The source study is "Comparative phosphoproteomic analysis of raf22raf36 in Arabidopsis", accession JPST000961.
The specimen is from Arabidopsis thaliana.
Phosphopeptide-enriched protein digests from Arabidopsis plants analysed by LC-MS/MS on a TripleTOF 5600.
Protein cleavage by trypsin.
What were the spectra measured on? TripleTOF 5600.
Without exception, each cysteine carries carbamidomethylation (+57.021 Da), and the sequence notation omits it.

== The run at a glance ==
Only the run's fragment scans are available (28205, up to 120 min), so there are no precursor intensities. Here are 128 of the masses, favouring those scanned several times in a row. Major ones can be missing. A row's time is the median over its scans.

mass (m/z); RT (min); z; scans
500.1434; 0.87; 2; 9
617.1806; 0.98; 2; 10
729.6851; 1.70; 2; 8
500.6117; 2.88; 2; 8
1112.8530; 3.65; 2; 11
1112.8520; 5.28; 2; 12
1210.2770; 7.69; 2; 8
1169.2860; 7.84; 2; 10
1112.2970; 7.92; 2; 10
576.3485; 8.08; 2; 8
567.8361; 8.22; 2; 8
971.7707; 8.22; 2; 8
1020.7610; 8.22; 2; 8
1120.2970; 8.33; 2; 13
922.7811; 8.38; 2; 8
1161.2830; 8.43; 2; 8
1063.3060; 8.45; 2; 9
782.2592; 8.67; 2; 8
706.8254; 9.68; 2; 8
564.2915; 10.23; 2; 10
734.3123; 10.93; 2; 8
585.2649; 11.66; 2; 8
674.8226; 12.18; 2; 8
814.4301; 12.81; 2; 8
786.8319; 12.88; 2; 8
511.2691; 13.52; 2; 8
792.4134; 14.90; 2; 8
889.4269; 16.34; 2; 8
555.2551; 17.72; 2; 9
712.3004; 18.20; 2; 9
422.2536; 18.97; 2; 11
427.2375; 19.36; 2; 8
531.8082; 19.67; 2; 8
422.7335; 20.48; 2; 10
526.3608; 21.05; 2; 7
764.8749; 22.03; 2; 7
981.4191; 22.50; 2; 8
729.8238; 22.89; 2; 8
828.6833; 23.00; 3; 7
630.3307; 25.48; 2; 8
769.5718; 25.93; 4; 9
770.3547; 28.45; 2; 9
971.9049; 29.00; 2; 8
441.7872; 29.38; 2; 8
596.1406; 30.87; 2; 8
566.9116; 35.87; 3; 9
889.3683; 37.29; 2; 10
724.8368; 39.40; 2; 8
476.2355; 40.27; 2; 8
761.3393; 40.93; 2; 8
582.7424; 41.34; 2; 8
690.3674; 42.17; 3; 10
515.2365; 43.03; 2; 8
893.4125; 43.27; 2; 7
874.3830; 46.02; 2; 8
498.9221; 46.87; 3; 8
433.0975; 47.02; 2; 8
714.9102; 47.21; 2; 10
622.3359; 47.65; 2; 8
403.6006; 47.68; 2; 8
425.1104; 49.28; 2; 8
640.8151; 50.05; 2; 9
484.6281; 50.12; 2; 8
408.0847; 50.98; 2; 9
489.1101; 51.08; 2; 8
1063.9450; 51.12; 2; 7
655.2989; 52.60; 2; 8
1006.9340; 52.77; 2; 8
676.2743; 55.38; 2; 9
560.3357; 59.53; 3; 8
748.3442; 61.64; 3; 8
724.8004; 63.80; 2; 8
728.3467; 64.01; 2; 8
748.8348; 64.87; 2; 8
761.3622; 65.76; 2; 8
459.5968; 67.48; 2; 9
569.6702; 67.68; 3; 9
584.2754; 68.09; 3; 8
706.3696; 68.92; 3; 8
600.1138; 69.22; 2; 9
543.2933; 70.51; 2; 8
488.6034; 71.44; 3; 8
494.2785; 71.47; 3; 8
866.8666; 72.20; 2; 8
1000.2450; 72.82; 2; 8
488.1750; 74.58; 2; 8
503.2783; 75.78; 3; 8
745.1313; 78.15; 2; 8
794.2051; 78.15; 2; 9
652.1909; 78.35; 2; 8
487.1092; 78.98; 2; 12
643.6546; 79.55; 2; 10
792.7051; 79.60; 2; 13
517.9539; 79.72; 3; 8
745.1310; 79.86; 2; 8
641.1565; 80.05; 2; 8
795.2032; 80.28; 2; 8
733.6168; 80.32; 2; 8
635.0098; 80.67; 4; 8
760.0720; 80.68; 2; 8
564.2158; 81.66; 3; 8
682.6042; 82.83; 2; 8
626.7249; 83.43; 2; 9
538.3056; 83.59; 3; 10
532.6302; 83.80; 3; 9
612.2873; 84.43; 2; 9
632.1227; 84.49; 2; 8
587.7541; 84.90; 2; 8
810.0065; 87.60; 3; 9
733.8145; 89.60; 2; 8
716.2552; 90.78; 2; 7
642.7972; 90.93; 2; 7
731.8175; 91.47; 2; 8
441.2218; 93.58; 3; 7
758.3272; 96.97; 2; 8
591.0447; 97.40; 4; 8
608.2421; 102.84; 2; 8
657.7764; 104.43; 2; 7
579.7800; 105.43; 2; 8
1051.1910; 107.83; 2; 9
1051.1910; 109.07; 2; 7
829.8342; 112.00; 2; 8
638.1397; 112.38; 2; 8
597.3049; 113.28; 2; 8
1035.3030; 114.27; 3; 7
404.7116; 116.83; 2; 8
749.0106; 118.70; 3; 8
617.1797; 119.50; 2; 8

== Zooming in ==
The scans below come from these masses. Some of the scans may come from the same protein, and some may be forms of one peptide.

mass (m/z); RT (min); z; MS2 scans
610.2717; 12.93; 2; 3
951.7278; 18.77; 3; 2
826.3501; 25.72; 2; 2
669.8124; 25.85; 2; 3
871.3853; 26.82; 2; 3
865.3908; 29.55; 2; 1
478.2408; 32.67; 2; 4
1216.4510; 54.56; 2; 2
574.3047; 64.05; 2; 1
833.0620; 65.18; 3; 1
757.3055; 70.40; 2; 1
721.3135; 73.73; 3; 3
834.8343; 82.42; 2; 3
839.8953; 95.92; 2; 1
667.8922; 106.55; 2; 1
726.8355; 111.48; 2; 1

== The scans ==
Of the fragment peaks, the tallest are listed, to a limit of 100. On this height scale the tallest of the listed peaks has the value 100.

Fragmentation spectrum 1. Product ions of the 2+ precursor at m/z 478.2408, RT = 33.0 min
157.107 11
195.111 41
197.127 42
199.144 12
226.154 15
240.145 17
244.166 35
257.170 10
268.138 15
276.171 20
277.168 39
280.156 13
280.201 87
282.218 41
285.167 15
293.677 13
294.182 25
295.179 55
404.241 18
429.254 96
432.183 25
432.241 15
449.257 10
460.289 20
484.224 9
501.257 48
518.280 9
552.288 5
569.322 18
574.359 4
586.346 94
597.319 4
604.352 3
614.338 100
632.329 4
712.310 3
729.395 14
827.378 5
Peaks accounted for: 244.166 y2 +PK; 285.167 b2 +RQ; 432.241 b3 +F; 712.310 b5 +S(ph)I; 226.154 y2-18; 268.138 b2-17; 501.257 b4-98; 614.338 b5-98; 257.170 a2; 404.241 a3; 429.254 precursor-98^2
Interpretation: RQFS(ph)IPK
Assignment confidence: 75%
Other contenders: n/a
Protein: Type IV inositol polyphosphate 5-phosphatase 3 (IP5P3, Q8H0Z6), if the peptide is right

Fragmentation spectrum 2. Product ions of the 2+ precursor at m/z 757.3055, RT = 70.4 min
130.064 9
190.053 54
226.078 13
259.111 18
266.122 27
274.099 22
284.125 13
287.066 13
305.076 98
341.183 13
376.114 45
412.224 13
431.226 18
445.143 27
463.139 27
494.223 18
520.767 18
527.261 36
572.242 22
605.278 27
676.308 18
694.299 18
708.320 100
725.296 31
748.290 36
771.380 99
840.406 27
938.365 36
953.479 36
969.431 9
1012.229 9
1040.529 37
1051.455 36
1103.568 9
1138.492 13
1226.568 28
Peaks accounted for: 412.224 y3 +HQK; 527.261 y4 +D; 771.380 y6 +PF; 938.365 y7 +S(ph); 1051.455 y8 +L; 1138.492 y9 +S; 605.278 y10^2 +A; 190.053 b1 +(ac)-M(ox); 305.076 b2 +D; 376.114 b3 +A; 840.406 y7-98; 953.479 y8-98; 1040.529 y9-98; 520.767 y9-98^2; 1226.568 y11-98; 287.066 b2-18; 445.143 b4-18; 708.320 precursor-98^2; 748.290 precursor-18^2; 266.122 internal-HQ
Interpretation: (ac)-M(ox)DASLS(ph)PFDHQK
Assignment confidence: 99%
Other contenders: n/a
Protein: Patellin-6 (PATL6, Q9SCU1)

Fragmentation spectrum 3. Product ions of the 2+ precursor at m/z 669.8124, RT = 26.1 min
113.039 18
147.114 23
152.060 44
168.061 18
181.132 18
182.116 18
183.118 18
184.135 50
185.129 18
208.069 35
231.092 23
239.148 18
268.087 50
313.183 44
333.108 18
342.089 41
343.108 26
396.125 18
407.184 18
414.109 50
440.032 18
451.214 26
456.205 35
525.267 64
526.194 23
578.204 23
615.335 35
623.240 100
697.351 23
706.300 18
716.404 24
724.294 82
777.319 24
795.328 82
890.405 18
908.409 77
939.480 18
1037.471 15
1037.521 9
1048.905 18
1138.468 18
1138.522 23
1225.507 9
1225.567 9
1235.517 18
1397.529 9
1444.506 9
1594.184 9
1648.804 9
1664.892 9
Peaks accounted for: 147.114 y1 +K; 526.194 y4 +DS(ph)P; 623.240 y5 +P; 724.294 y6 +T; 795.328 y7 +A; 908.409 y8 +L; 1037.471 y9 +E; 1138.522 y10 +T; 615.335 b6; 313.183 y3-98; 525.267 y5-98; 697.351 y7-98; 777.319 y7-18; 890.405 y8-18; 939.480 y9-98; 185.129 internal-LA
Interpretation: ISTELATPDS(ph)PK
Assignment confidence: 98%
Other contenders: n/a
Protein: Protein PHYTOCHROME-DEPENDENT LATE-FLOWERING (PHL, F4IDB2)

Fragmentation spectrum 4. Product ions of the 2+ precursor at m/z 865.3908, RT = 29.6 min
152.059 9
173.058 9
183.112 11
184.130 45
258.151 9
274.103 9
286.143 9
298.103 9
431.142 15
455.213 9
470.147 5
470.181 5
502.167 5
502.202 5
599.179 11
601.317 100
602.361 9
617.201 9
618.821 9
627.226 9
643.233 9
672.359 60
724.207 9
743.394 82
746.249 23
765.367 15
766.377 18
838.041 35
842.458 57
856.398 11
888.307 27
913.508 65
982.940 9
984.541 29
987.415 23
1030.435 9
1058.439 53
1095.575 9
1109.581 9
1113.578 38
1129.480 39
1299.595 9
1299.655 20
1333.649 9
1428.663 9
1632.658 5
Peaks accounted for: 601.317 y5; 672.359 y6 +A; 743.394 y7 +A; 842.458 y8 +V; 913.508 y9 +A; 984.541 y10 +A; 1113.578 y11 +E; 1299.655 y13 +GE; 1428.663 y14 +E; 173.058 b2 +DG; 431.142 b4 +EE; 617.201 b6 +GE; 746.249 b7 +E; 888.307 b9 +AA; 1058.439 b11 +VA; 1129.480 b12 +A; 1095.575 y11-18; 470.147 b5-18; 274.103 a3; 1030.435 a11; 856.398 precursor-18^2; 455.213 internal-PEEV
Interpretation: DGEEGEEAAVAAPEEVK
Assignment confidence: 99%
Other contenders: n/a
Protein: Small ribosomal subunit protein eS8z (RPS8A, Q93VG5)

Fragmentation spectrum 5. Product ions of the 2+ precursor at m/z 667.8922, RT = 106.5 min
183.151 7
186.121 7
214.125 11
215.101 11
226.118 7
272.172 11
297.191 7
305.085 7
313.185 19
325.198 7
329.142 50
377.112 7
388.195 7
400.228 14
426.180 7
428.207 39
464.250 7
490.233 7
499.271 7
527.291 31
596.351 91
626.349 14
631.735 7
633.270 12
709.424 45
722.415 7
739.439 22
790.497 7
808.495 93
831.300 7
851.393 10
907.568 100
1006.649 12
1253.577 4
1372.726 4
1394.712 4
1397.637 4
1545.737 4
Peaks accounted for: 272.172 y2 +PR; 596.351 y6; 709.424 y7 +I; 808.495 y8 +V; 907.568 y9 +V; 1006.649 y10 +V; 215.101 b2 +DV; 329.142 b3 +N; 428.207 b4 +V; 527.291 b5 +V; 626.349 b6 +V; 739.439 b7 +I; 722.415 b7-17; 226.118 internal-PAG; 313.185 internal-VNV
Interpretation: DVNVVVIPAGVPR
Assignment confidence: 99%
Other contenders: n/a
Protein: Malate dehydrogenase, chloroplastic (At3g47520, Q9SN86)

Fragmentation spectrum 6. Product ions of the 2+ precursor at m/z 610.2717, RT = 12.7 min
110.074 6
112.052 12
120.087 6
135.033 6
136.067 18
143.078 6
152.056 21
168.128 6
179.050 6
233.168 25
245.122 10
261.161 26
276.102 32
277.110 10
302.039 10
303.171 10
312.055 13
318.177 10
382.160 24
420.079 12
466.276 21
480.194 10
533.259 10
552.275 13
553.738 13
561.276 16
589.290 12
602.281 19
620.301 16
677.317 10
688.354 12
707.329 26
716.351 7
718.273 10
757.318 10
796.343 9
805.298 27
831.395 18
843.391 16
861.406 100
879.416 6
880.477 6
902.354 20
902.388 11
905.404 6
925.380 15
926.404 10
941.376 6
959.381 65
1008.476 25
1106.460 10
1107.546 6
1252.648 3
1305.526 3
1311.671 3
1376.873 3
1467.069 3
Peaks accounted for: 718.273 y6; 805.298 y7 +S; 902.354 y8 +P; 959.381 y9 +G; 480.194 y9^2; 1106.460 y10 +F; 553.738 y10^2; 261.161 b2 +IF; 318.177 b3 +G; 589.290 b6 +PSS; 245.122 y2-17; 533.259 y5-98; 620.301 y6-98; 707.329 y7-98; 861.406 y9-98; 941.376 y9-18; 1008.476 y10-98; 233.168 a2; 561.276 precursor-98^2
Interpretation: IFGPSSS(ph)TTSR
Assignment confidence: 45%
Other contenders: IFGPSSST(ph)TSR (confidence 20%); IFGPSSSTT(ph)SR (confidence 15%); IFGPSSSTTS(ph)R (confidence 10%)
Protein: Probable receptor-like protein kinase At1g49730 (At1g49730, Q9FX99)

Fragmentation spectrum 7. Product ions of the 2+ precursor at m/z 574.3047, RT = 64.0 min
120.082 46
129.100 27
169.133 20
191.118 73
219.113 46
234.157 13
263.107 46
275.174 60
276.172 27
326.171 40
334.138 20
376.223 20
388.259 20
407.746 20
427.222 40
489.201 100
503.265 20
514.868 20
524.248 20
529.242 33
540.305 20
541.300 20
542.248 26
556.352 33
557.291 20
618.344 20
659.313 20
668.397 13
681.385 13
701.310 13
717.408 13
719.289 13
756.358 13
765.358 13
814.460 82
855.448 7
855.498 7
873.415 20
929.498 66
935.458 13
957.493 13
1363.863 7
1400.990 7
Peaks accounted for: 275.174 y2 +KQ; 388.259 y3 +I; 618.344 y5 +ET; 717.408 y6 +V; 814.460 y7 +P; 929.498 y8 +D; 219.113 b2 +AF; 334.138 b3 +D; 659.313 b6 +PVE; 191.118 a2; 326.171 internal-PVE; 427.222 internal-PVET; 540.305 internal-PVETI; 668.397 internal-PVETIK; 120.082 imm F
Interpretation: AFDPVETIKQ
Assignment confidence: 99%
Other contenders: n/a
Protein: Beta carbonic anhydrase 1, chloroplastic (BCA1, P27140)

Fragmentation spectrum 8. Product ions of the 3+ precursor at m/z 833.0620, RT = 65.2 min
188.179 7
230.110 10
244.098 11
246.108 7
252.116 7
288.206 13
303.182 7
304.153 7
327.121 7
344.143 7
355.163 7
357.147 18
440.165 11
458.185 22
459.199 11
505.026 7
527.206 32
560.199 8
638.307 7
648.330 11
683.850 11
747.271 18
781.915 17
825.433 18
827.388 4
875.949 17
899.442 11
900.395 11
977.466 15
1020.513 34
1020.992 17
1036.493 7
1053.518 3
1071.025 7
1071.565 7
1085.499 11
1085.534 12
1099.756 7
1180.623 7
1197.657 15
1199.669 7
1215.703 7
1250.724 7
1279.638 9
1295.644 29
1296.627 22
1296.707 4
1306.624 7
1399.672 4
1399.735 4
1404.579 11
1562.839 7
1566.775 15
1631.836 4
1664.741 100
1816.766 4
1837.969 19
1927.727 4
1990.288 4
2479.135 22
Peaks accounted for: 1085.534 y10; 1295.644 y12 +PL; 648.330 y12^2; 683.850 y13^2 +A; 1562.839 y15 +PV; 781.915 y15^2; 825.433 y16^2 +S; 875.949 y17^2 +T; 1020.513 y20^2 +SDS; 1071.025 y21^2 +T; 357.147 b3 +(ac)-ADQ; 458.185 b4 +T; 747.271 b7 +SDS; 1631.836 y16-18; 527.206 b5-18; 827.388 precursor-17^3
Interpretation: (ac)-ADQTSDSTSPVAPLSVSS(ph)PTATKK
Assignment confidence: 50%
Other contenders: (ac)-ADQTSDSTSPVAPLSVS(ph)SPTATKK (confidence 15%); (ac)-ADQTSDSTSPVAPLS(ph)VSSPTATKK (confidence 10%); (ac)-ADQTSDSTSPVAPLSVSSPTAT(ph)KK (confidence 10%)
Protein: Uveal autoantigen with coiled-coil/ankyrin (DL3935W, A0A1P8B3W0)

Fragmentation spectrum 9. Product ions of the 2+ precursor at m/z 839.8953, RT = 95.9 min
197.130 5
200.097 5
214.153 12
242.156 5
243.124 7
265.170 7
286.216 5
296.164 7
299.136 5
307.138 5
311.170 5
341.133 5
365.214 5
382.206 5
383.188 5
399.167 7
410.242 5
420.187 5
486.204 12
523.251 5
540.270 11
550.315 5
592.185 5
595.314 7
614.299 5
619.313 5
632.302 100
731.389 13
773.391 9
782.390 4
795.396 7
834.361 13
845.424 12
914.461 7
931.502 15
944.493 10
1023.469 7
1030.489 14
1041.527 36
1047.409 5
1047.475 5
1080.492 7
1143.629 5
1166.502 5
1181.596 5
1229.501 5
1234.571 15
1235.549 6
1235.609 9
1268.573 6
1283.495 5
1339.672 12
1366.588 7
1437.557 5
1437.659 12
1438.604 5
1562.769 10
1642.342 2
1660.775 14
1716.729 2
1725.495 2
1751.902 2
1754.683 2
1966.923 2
Peaks accounted for: 632.302 y5; 845.424 y7 +NV; 944.493 y8 +V; 1041.527 y9 +P; 1366.588 y12 +SS(ph)A; 1437.659 y13 +A; 834.361 b8; 1047.475 b10 +NV; 614.299 y5-18; 1181.596 y11-98; 1339.672 y13-98; 296.164 b3-17; 382.206 b4-18; 383.188 b4-17; 540.270 b6-98; 214.153 a2; 311.170 internal-PVN; 399.167 internal-PDW
Interpretation: QLASS(ph)APVNVPDWSK
Assignment confidence: 90%
Other contenders: QLAS(ph)SAPVNVPDWSK (confidence 5%)
Protein: Protein S40-5 (S40-5, Q9SAA7)

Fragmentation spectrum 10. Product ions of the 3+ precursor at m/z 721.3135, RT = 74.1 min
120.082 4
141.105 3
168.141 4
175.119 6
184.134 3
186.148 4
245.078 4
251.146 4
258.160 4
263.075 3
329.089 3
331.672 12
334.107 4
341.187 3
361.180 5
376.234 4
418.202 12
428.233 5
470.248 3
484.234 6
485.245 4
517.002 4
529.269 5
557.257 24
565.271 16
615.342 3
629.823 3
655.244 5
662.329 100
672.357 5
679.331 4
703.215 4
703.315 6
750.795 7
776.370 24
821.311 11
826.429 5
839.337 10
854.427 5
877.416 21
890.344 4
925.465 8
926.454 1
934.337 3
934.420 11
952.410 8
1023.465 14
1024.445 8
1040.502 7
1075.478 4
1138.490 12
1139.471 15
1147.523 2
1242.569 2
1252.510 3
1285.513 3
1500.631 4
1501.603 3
Peaks accounted for: 175.119 y1 +R; 361.180 y3 +GE; 418.202 y4 +G; 565.271 y5 +F; 662.329 y6 +P; 331.672 y6^2; 776.370 y7 +N; 877.416 y8 +T; 1024.445 y9 +M(ox); 1139.471 y10 +D; 258.160 b2 +RT; 655.244 b5 +TS(ph)E; 839.337 b7 +PS; 952.410 b8 +L; 1023.465 b9 +A; 1138.490 b10 +D; 1285.513 b11 +M(ox); 1500.631 b13 +TN; 750.795 b13^2; 1075.478 y10-64; 341.187 b3-18; 428.233 b4-98; 557.257 b5-98; 821.311 b7-18; 854.427 b8-98; 934.420 b8-18; 925.465 b9-98; 1040.502 b10-98; 334.107 internal-ADM(ox); 120.082 imm F
Interpretation: RTTS(ph)EPSLADM(ox)TNPFGGER
Assignment confidence: 45%
Other contenders: RTT(ph)SEPSLADM(ox)TNPFGGER (confidence 35%); RT(ph)TSEPSLADM(ox)TNPFGGER (confidence 15%)
Protein: SNAP25 homologous protein SNAP33 (SNAP33, Q9S7P9)

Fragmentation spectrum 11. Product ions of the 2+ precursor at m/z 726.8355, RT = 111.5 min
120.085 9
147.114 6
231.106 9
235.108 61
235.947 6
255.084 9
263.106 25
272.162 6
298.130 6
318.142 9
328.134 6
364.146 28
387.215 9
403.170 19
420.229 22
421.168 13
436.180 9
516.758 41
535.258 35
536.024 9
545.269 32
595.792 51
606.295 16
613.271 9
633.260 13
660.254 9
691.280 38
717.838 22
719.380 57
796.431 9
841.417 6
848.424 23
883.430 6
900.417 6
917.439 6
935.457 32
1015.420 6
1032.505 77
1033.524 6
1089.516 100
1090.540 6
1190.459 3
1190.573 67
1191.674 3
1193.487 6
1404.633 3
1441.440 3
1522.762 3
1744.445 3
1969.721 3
Peaks accounted for: 147.114 y1 +K; 420.229 y3 +CL; 535.258 y4 +D; 606.295 y5 +A; 719.380 y6 +L; 848.424 y7 +E; 935.457 y8 +S; 1032.505 y9 +P; 516.758 y9^2; 1089.516 y10 +G; 545.269 y10^2; 1190.573 y11 +T; 595.792 y11^2; 263.106 b2 +DF; 364.146 b3 +T; 421.168 b4 +G; 1193.487 b11; 917.439 y8-18; 403.170 b4-18; 900.417 b9-18; 235.108 a2; 717.838 precursor-18^2
Interpretation: DFTGPSELADCLK
Assignment confidence: 99%
Other contenders: n/a
Protein: Malate dehydrogenase, chloroplastic (At3g47520, Q9SN86)

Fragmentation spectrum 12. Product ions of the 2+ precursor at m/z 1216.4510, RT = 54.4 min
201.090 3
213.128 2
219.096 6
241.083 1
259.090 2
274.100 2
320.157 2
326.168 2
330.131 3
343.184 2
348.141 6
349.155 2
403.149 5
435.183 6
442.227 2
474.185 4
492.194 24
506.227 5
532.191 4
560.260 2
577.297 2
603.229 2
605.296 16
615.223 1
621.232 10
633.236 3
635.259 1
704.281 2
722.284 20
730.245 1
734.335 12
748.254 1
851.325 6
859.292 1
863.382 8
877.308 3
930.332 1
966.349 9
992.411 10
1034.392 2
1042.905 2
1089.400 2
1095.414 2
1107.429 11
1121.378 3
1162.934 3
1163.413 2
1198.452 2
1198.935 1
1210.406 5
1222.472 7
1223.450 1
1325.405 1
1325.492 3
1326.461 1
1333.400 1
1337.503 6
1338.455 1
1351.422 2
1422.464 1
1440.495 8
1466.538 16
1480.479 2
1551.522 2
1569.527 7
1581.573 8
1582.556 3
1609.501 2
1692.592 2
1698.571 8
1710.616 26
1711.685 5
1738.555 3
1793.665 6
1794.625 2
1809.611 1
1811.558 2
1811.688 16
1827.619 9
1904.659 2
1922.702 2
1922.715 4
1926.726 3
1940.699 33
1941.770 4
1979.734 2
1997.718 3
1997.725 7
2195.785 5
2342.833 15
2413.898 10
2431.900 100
Peaks accounted for: 219.096 y2 +EA; 348.141 y3 +E; 492.194 y5 +GS; 621.232 y6 +E; 722.284 y7 +T; 851.325 y8 +E; 966.349 y9 +D; 1095.414 y10 +E; 1210.406 y11 +D; 1440.495 y13 +DD; 1569.527 y14 +E; 1698.571 y15 +E; 1827.619 y16 +E; 1997.718 y18 +AV; 320.157 b3 +YGV; 435.183 b4 +D; 506.227 b5 +A; 605.296 b6 +V; 734.335 b7 +E; 863.382 b8 +E; 992.411 b9 +E; 1107.429 b10 +D; 1222.472 b11 +D; 1337.503 b12 +D; 1466.538 b13 +E; 1581.573 b14 +D; 1710.616 b15 +E; 1811.688 b16 +T; 1940.699 b17 +E; 1997.725 b18 +G; 2342.833 b21 +SEE; 201.090 y2-18; 330.131 y3-18; 474.185 y5-18; 603.229 y6-18; 704.281 y7-18; 1422.464 y13-18; 1551.522 y14-18; 1809.611 y16-18; 1692.592 b15-18; 1793.665 b16-18; 1922.702 b17-18; 1979.734 b18-18; 2195.785 b20-18; 577.297 a6; 2431.900 precursor; 241.083 internal-EE-18; 259.090 internal-EE; 403.149 internal-EGSE
Interpretation: YGVDAVEEEDDDEDETEGSEEA
Assignment confidence: 99%
Other contenders: n/a
Protein: Large ribosomal subunit protein uL4c (RPL4, O50061)

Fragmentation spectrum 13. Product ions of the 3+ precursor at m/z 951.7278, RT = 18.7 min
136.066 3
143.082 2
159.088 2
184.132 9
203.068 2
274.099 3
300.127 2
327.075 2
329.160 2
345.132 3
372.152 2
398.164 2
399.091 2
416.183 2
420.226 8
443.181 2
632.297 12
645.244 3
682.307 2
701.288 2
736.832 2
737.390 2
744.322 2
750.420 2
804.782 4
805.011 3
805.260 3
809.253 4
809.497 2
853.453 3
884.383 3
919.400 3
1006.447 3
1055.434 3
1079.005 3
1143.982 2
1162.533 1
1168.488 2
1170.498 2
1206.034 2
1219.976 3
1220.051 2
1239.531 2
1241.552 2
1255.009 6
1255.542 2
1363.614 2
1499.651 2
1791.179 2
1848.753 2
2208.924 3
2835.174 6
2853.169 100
Peaks accounted for: 420.226 y3 +WSK; 632.297 y5 +PD; 1055.434 y18^2; 2208.924 y19 +V; 1255.009 y22^2 +AND; 203.068 b2 +SD; 274.099 b3 +A; 416.183 b5 +AA; 645.244 b7 +ND; 744.322 b8 +V; 1006.447 y18-98^2; 1170.498 y21-98^2; 1206.034 y22-98^2; 1241.552 y23-98^2; 398.164 b5-18; 1848.753 b18-18; 1168.488 b23-98^2; 2853.169 precursor; 372.152 internal-AAND
Interpretation: SDAAANDVETSGEHNRPDTSS(ph)PDWSK
Assignment confidence: 60%
Other contenders: SDAAANDVETSGEHNRPDTS(ph)SPDWSK (confidence 10%); SDAAANDVETSGEHNRPDT(ph)SSPDWSK (confidence 5%); SDAAANDVET(ph)SGEHNRPDTSSPDWSK (confidence 5%)
Protein: RNA-binding motif protein 25 (RBM25, Q8VY15)

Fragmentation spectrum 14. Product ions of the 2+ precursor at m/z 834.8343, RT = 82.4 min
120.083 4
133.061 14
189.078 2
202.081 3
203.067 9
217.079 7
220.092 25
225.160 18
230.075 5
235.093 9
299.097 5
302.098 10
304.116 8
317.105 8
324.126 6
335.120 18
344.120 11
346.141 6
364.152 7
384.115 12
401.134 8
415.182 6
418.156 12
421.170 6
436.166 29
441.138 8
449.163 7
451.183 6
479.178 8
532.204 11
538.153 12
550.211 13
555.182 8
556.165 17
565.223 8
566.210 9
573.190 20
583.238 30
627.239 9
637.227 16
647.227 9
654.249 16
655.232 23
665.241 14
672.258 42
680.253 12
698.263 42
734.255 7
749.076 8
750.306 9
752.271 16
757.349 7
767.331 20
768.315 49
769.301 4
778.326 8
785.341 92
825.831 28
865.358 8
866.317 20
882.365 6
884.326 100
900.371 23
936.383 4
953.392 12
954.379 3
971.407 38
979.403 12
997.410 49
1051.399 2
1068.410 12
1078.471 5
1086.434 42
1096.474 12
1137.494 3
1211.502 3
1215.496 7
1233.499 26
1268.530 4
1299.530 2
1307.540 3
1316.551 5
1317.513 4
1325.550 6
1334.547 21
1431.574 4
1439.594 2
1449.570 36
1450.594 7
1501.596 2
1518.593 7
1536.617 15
Peaks accounted for: 133.061 y1 +N; 220.092 y2 +S; 335.120 y3 +D; 436.166 y4 +T; 583.238 y5 +F; 698.263 y6 +D; 769.301 y7 +A; 884.326 y8 +D; 997.410 y9 +I; 1096.474 y10 +V; 1211.502 y11 +D; 1268.530 y12 +G; 1325.550 y13 +G; 1439.594 y14 +N; 230.075 b3 +GGD; 344.120 b4 +N; 573.190 b7 +GGD; 672.258 b8 +V; 785.341 b9 +I; 900.371 b10 +D; 971.407 b11 +A; 1086.434 b12 +D; 1233.499 b13 +F; 1334.547 b14 +T; 1449.570 b15 +D; 1536.617 b16 +S; 203.067 y2-17; 317.105 y3-18; 418.156 y4-18; 565.223 y5-18; 566.210 y5-17; 680.253 y6-18; 752.271 y7-17; 866.317 y8-18; 979.403 y9-18; 1078.471 y10-18; 1307.540 y13-18; 384.115 b5-17; 441.138 b6-17; 555.182 b7-18; 556.165 b7-17; 654.249 b8-18; 655.232 b8-17; 767.331 b9-18; 768.315 b9-17; 882.365 b10-18; 953.392 b11-18; 954.379 b11-17; 1215.496 b13-18; 1316.551 b14-18; 1317.513 b14-17; 1431.574 b15-18; 1518.593 b16-18; 202.081 a3; 757.349 a9; 825.831 precursor-18^2; 302.098 internal-DAD; 304.116 internal-TDS; 346.141 internal-DFT-18; 364.152 internal-DFT; 415.182 internal-IDAD; 451.183 internal-FTDS; 479.178 internal-DFTD; 120.083 imm F
Interpretation: GGDNGGDVIDADFTDSN
Assignment confidence: 99%
Other contenders: n/a
Protein: Heat shock 70 kDa protein 7, chloroplastic (HSP70-7, Q9LTX9)

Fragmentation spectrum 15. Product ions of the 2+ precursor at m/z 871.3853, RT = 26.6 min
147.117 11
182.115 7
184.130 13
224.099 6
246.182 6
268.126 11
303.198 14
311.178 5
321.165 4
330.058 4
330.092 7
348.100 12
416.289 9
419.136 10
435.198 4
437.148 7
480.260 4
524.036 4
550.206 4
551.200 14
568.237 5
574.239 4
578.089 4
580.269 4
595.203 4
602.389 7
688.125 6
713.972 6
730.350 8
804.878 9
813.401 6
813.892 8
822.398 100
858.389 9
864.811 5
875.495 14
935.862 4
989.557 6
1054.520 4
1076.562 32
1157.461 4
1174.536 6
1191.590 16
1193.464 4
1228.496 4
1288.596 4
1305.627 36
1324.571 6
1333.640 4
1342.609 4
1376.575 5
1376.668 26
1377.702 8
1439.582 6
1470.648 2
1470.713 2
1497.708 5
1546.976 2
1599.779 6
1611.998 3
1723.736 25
Peaks accounted for: 246.182 y2 +VK; 416.289 y4 +IG; 602.389 y6 +SV; 875.495 y9 +GSE; 1076.562 y11 +SN; 1191.590 y12 +D; 1305.627 y13 +N; 1376.668 y14 +A; 437.148 b4; 1439.582 b14; 1288.596 y13-17; 730.350 y15-18^2; 268.126 b3-98; 348.100 b3-18; 419.136 b4-18; 568.237 b6-98; 1497.708 b16-98; 822.398 precursor-98^2
Interpretation: S(ph)PTANDSNGSESVIGVK
Assignment confidence: 98%
Other contenders: n/a
Protein: Protein REDUCED CHLOROPLAST COVERAGE 2 (REC2, F4JKH6)

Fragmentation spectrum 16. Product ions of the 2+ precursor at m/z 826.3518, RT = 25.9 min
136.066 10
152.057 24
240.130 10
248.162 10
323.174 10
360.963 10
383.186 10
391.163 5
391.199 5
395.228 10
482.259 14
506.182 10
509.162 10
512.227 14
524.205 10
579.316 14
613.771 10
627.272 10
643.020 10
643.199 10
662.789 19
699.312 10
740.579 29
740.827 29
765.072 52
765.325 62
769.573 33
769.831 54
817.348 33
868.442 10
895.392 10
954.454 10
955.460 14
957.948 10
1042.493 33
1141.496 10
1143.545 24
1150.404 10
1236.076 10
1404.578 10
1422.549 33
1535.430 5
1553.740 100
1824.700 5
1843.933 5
Peaks accounted for: 248.162 y2 +TK; 395.228 y3 +F; 482.259 y4 +S; 579.316 y5 +P; 868.442 y8 +STT; 955.460 y9 +S; 1042.493 y10 +S; 1143.545 y11 +T; 509.162 b4; 512.227 b5-98; 817.348 precursor-18^2
Interpretation: S(ph)FGHTSSSTTPSFTK
Assignment confidence: 99%
Other contenders: n/a
Protein: SAUR-like auxin-responsive protein family (At5g50760, A0A178UEA1)

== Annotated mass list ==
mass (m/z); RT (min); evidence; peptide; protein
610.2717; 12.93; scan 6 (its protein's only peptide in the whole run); IFGPSSS(ph)TTSR (site uncertain); At1g49730 (rests on one peptide)
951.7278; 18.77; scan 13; SDAAANDVETSGEHNRPDTSS(ph)PDWSK (site uncertain); RBM25
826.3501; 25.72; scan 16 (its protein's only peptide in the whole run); S(ph)FGHTSSSTTPSFTK; SAUR-like auxin-responsive protein family (A0A178UEA1) (rests on one peptide)
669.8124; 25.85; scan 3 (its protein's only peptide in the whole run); ISTELATPDS(ph)PK; PHL (rests on one peptide)
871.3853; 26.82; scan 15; S(ph)PTANDSNGSESVIGVK; REC2
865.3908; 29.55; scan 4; DGEEGEEAAVAAPEEVK; RPS8A
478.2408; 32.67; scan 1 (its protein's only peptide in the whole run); RQFS(ph)IPK (uncertain); IP5P3, if the peptide is right (rests on one peptide)
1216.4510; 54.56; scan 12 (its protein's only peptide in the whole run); YGVDAVEEEDDDEDETEGSEEA; RPL4 (rests on one peptide)
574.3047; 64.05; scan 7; AFDPVETIKQ; BCA1
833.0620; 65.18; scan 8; (ac)-ADQTSDSTSPVAPLSVSS(ph)PTATKK (site uncertain); Uveal autoantigen with coiled-coil/ankyrin (A0A1P8B3W0)
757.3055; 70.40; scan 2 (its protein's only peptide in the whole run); (ac)-M(ox)DASLS(ph)PFDHQK; PATL6 (rests on one peptide)
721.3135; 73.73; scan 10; RTTS(ph)EPSLADM(ox)TNPFGGER (site uncertain); SNAP33
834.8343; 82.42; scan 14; GGDNGGDVIDADFTDSN; HSP70-7
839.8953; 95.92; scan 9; QLASS(ph)APVNVPDWSK (site uncertain); S40-5
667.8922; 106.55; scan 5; DVNVVVIPAGVPR; At3g47520
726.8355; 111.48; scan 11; DFTGPSELADCLK; At3g47520

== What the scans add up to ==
- Scans 5 and 11: 2 peptides of Malate dehydrogenase, chloroplastic (At3g47520, Q9SN86). These scans cover residues 137-162 of its 403 residues.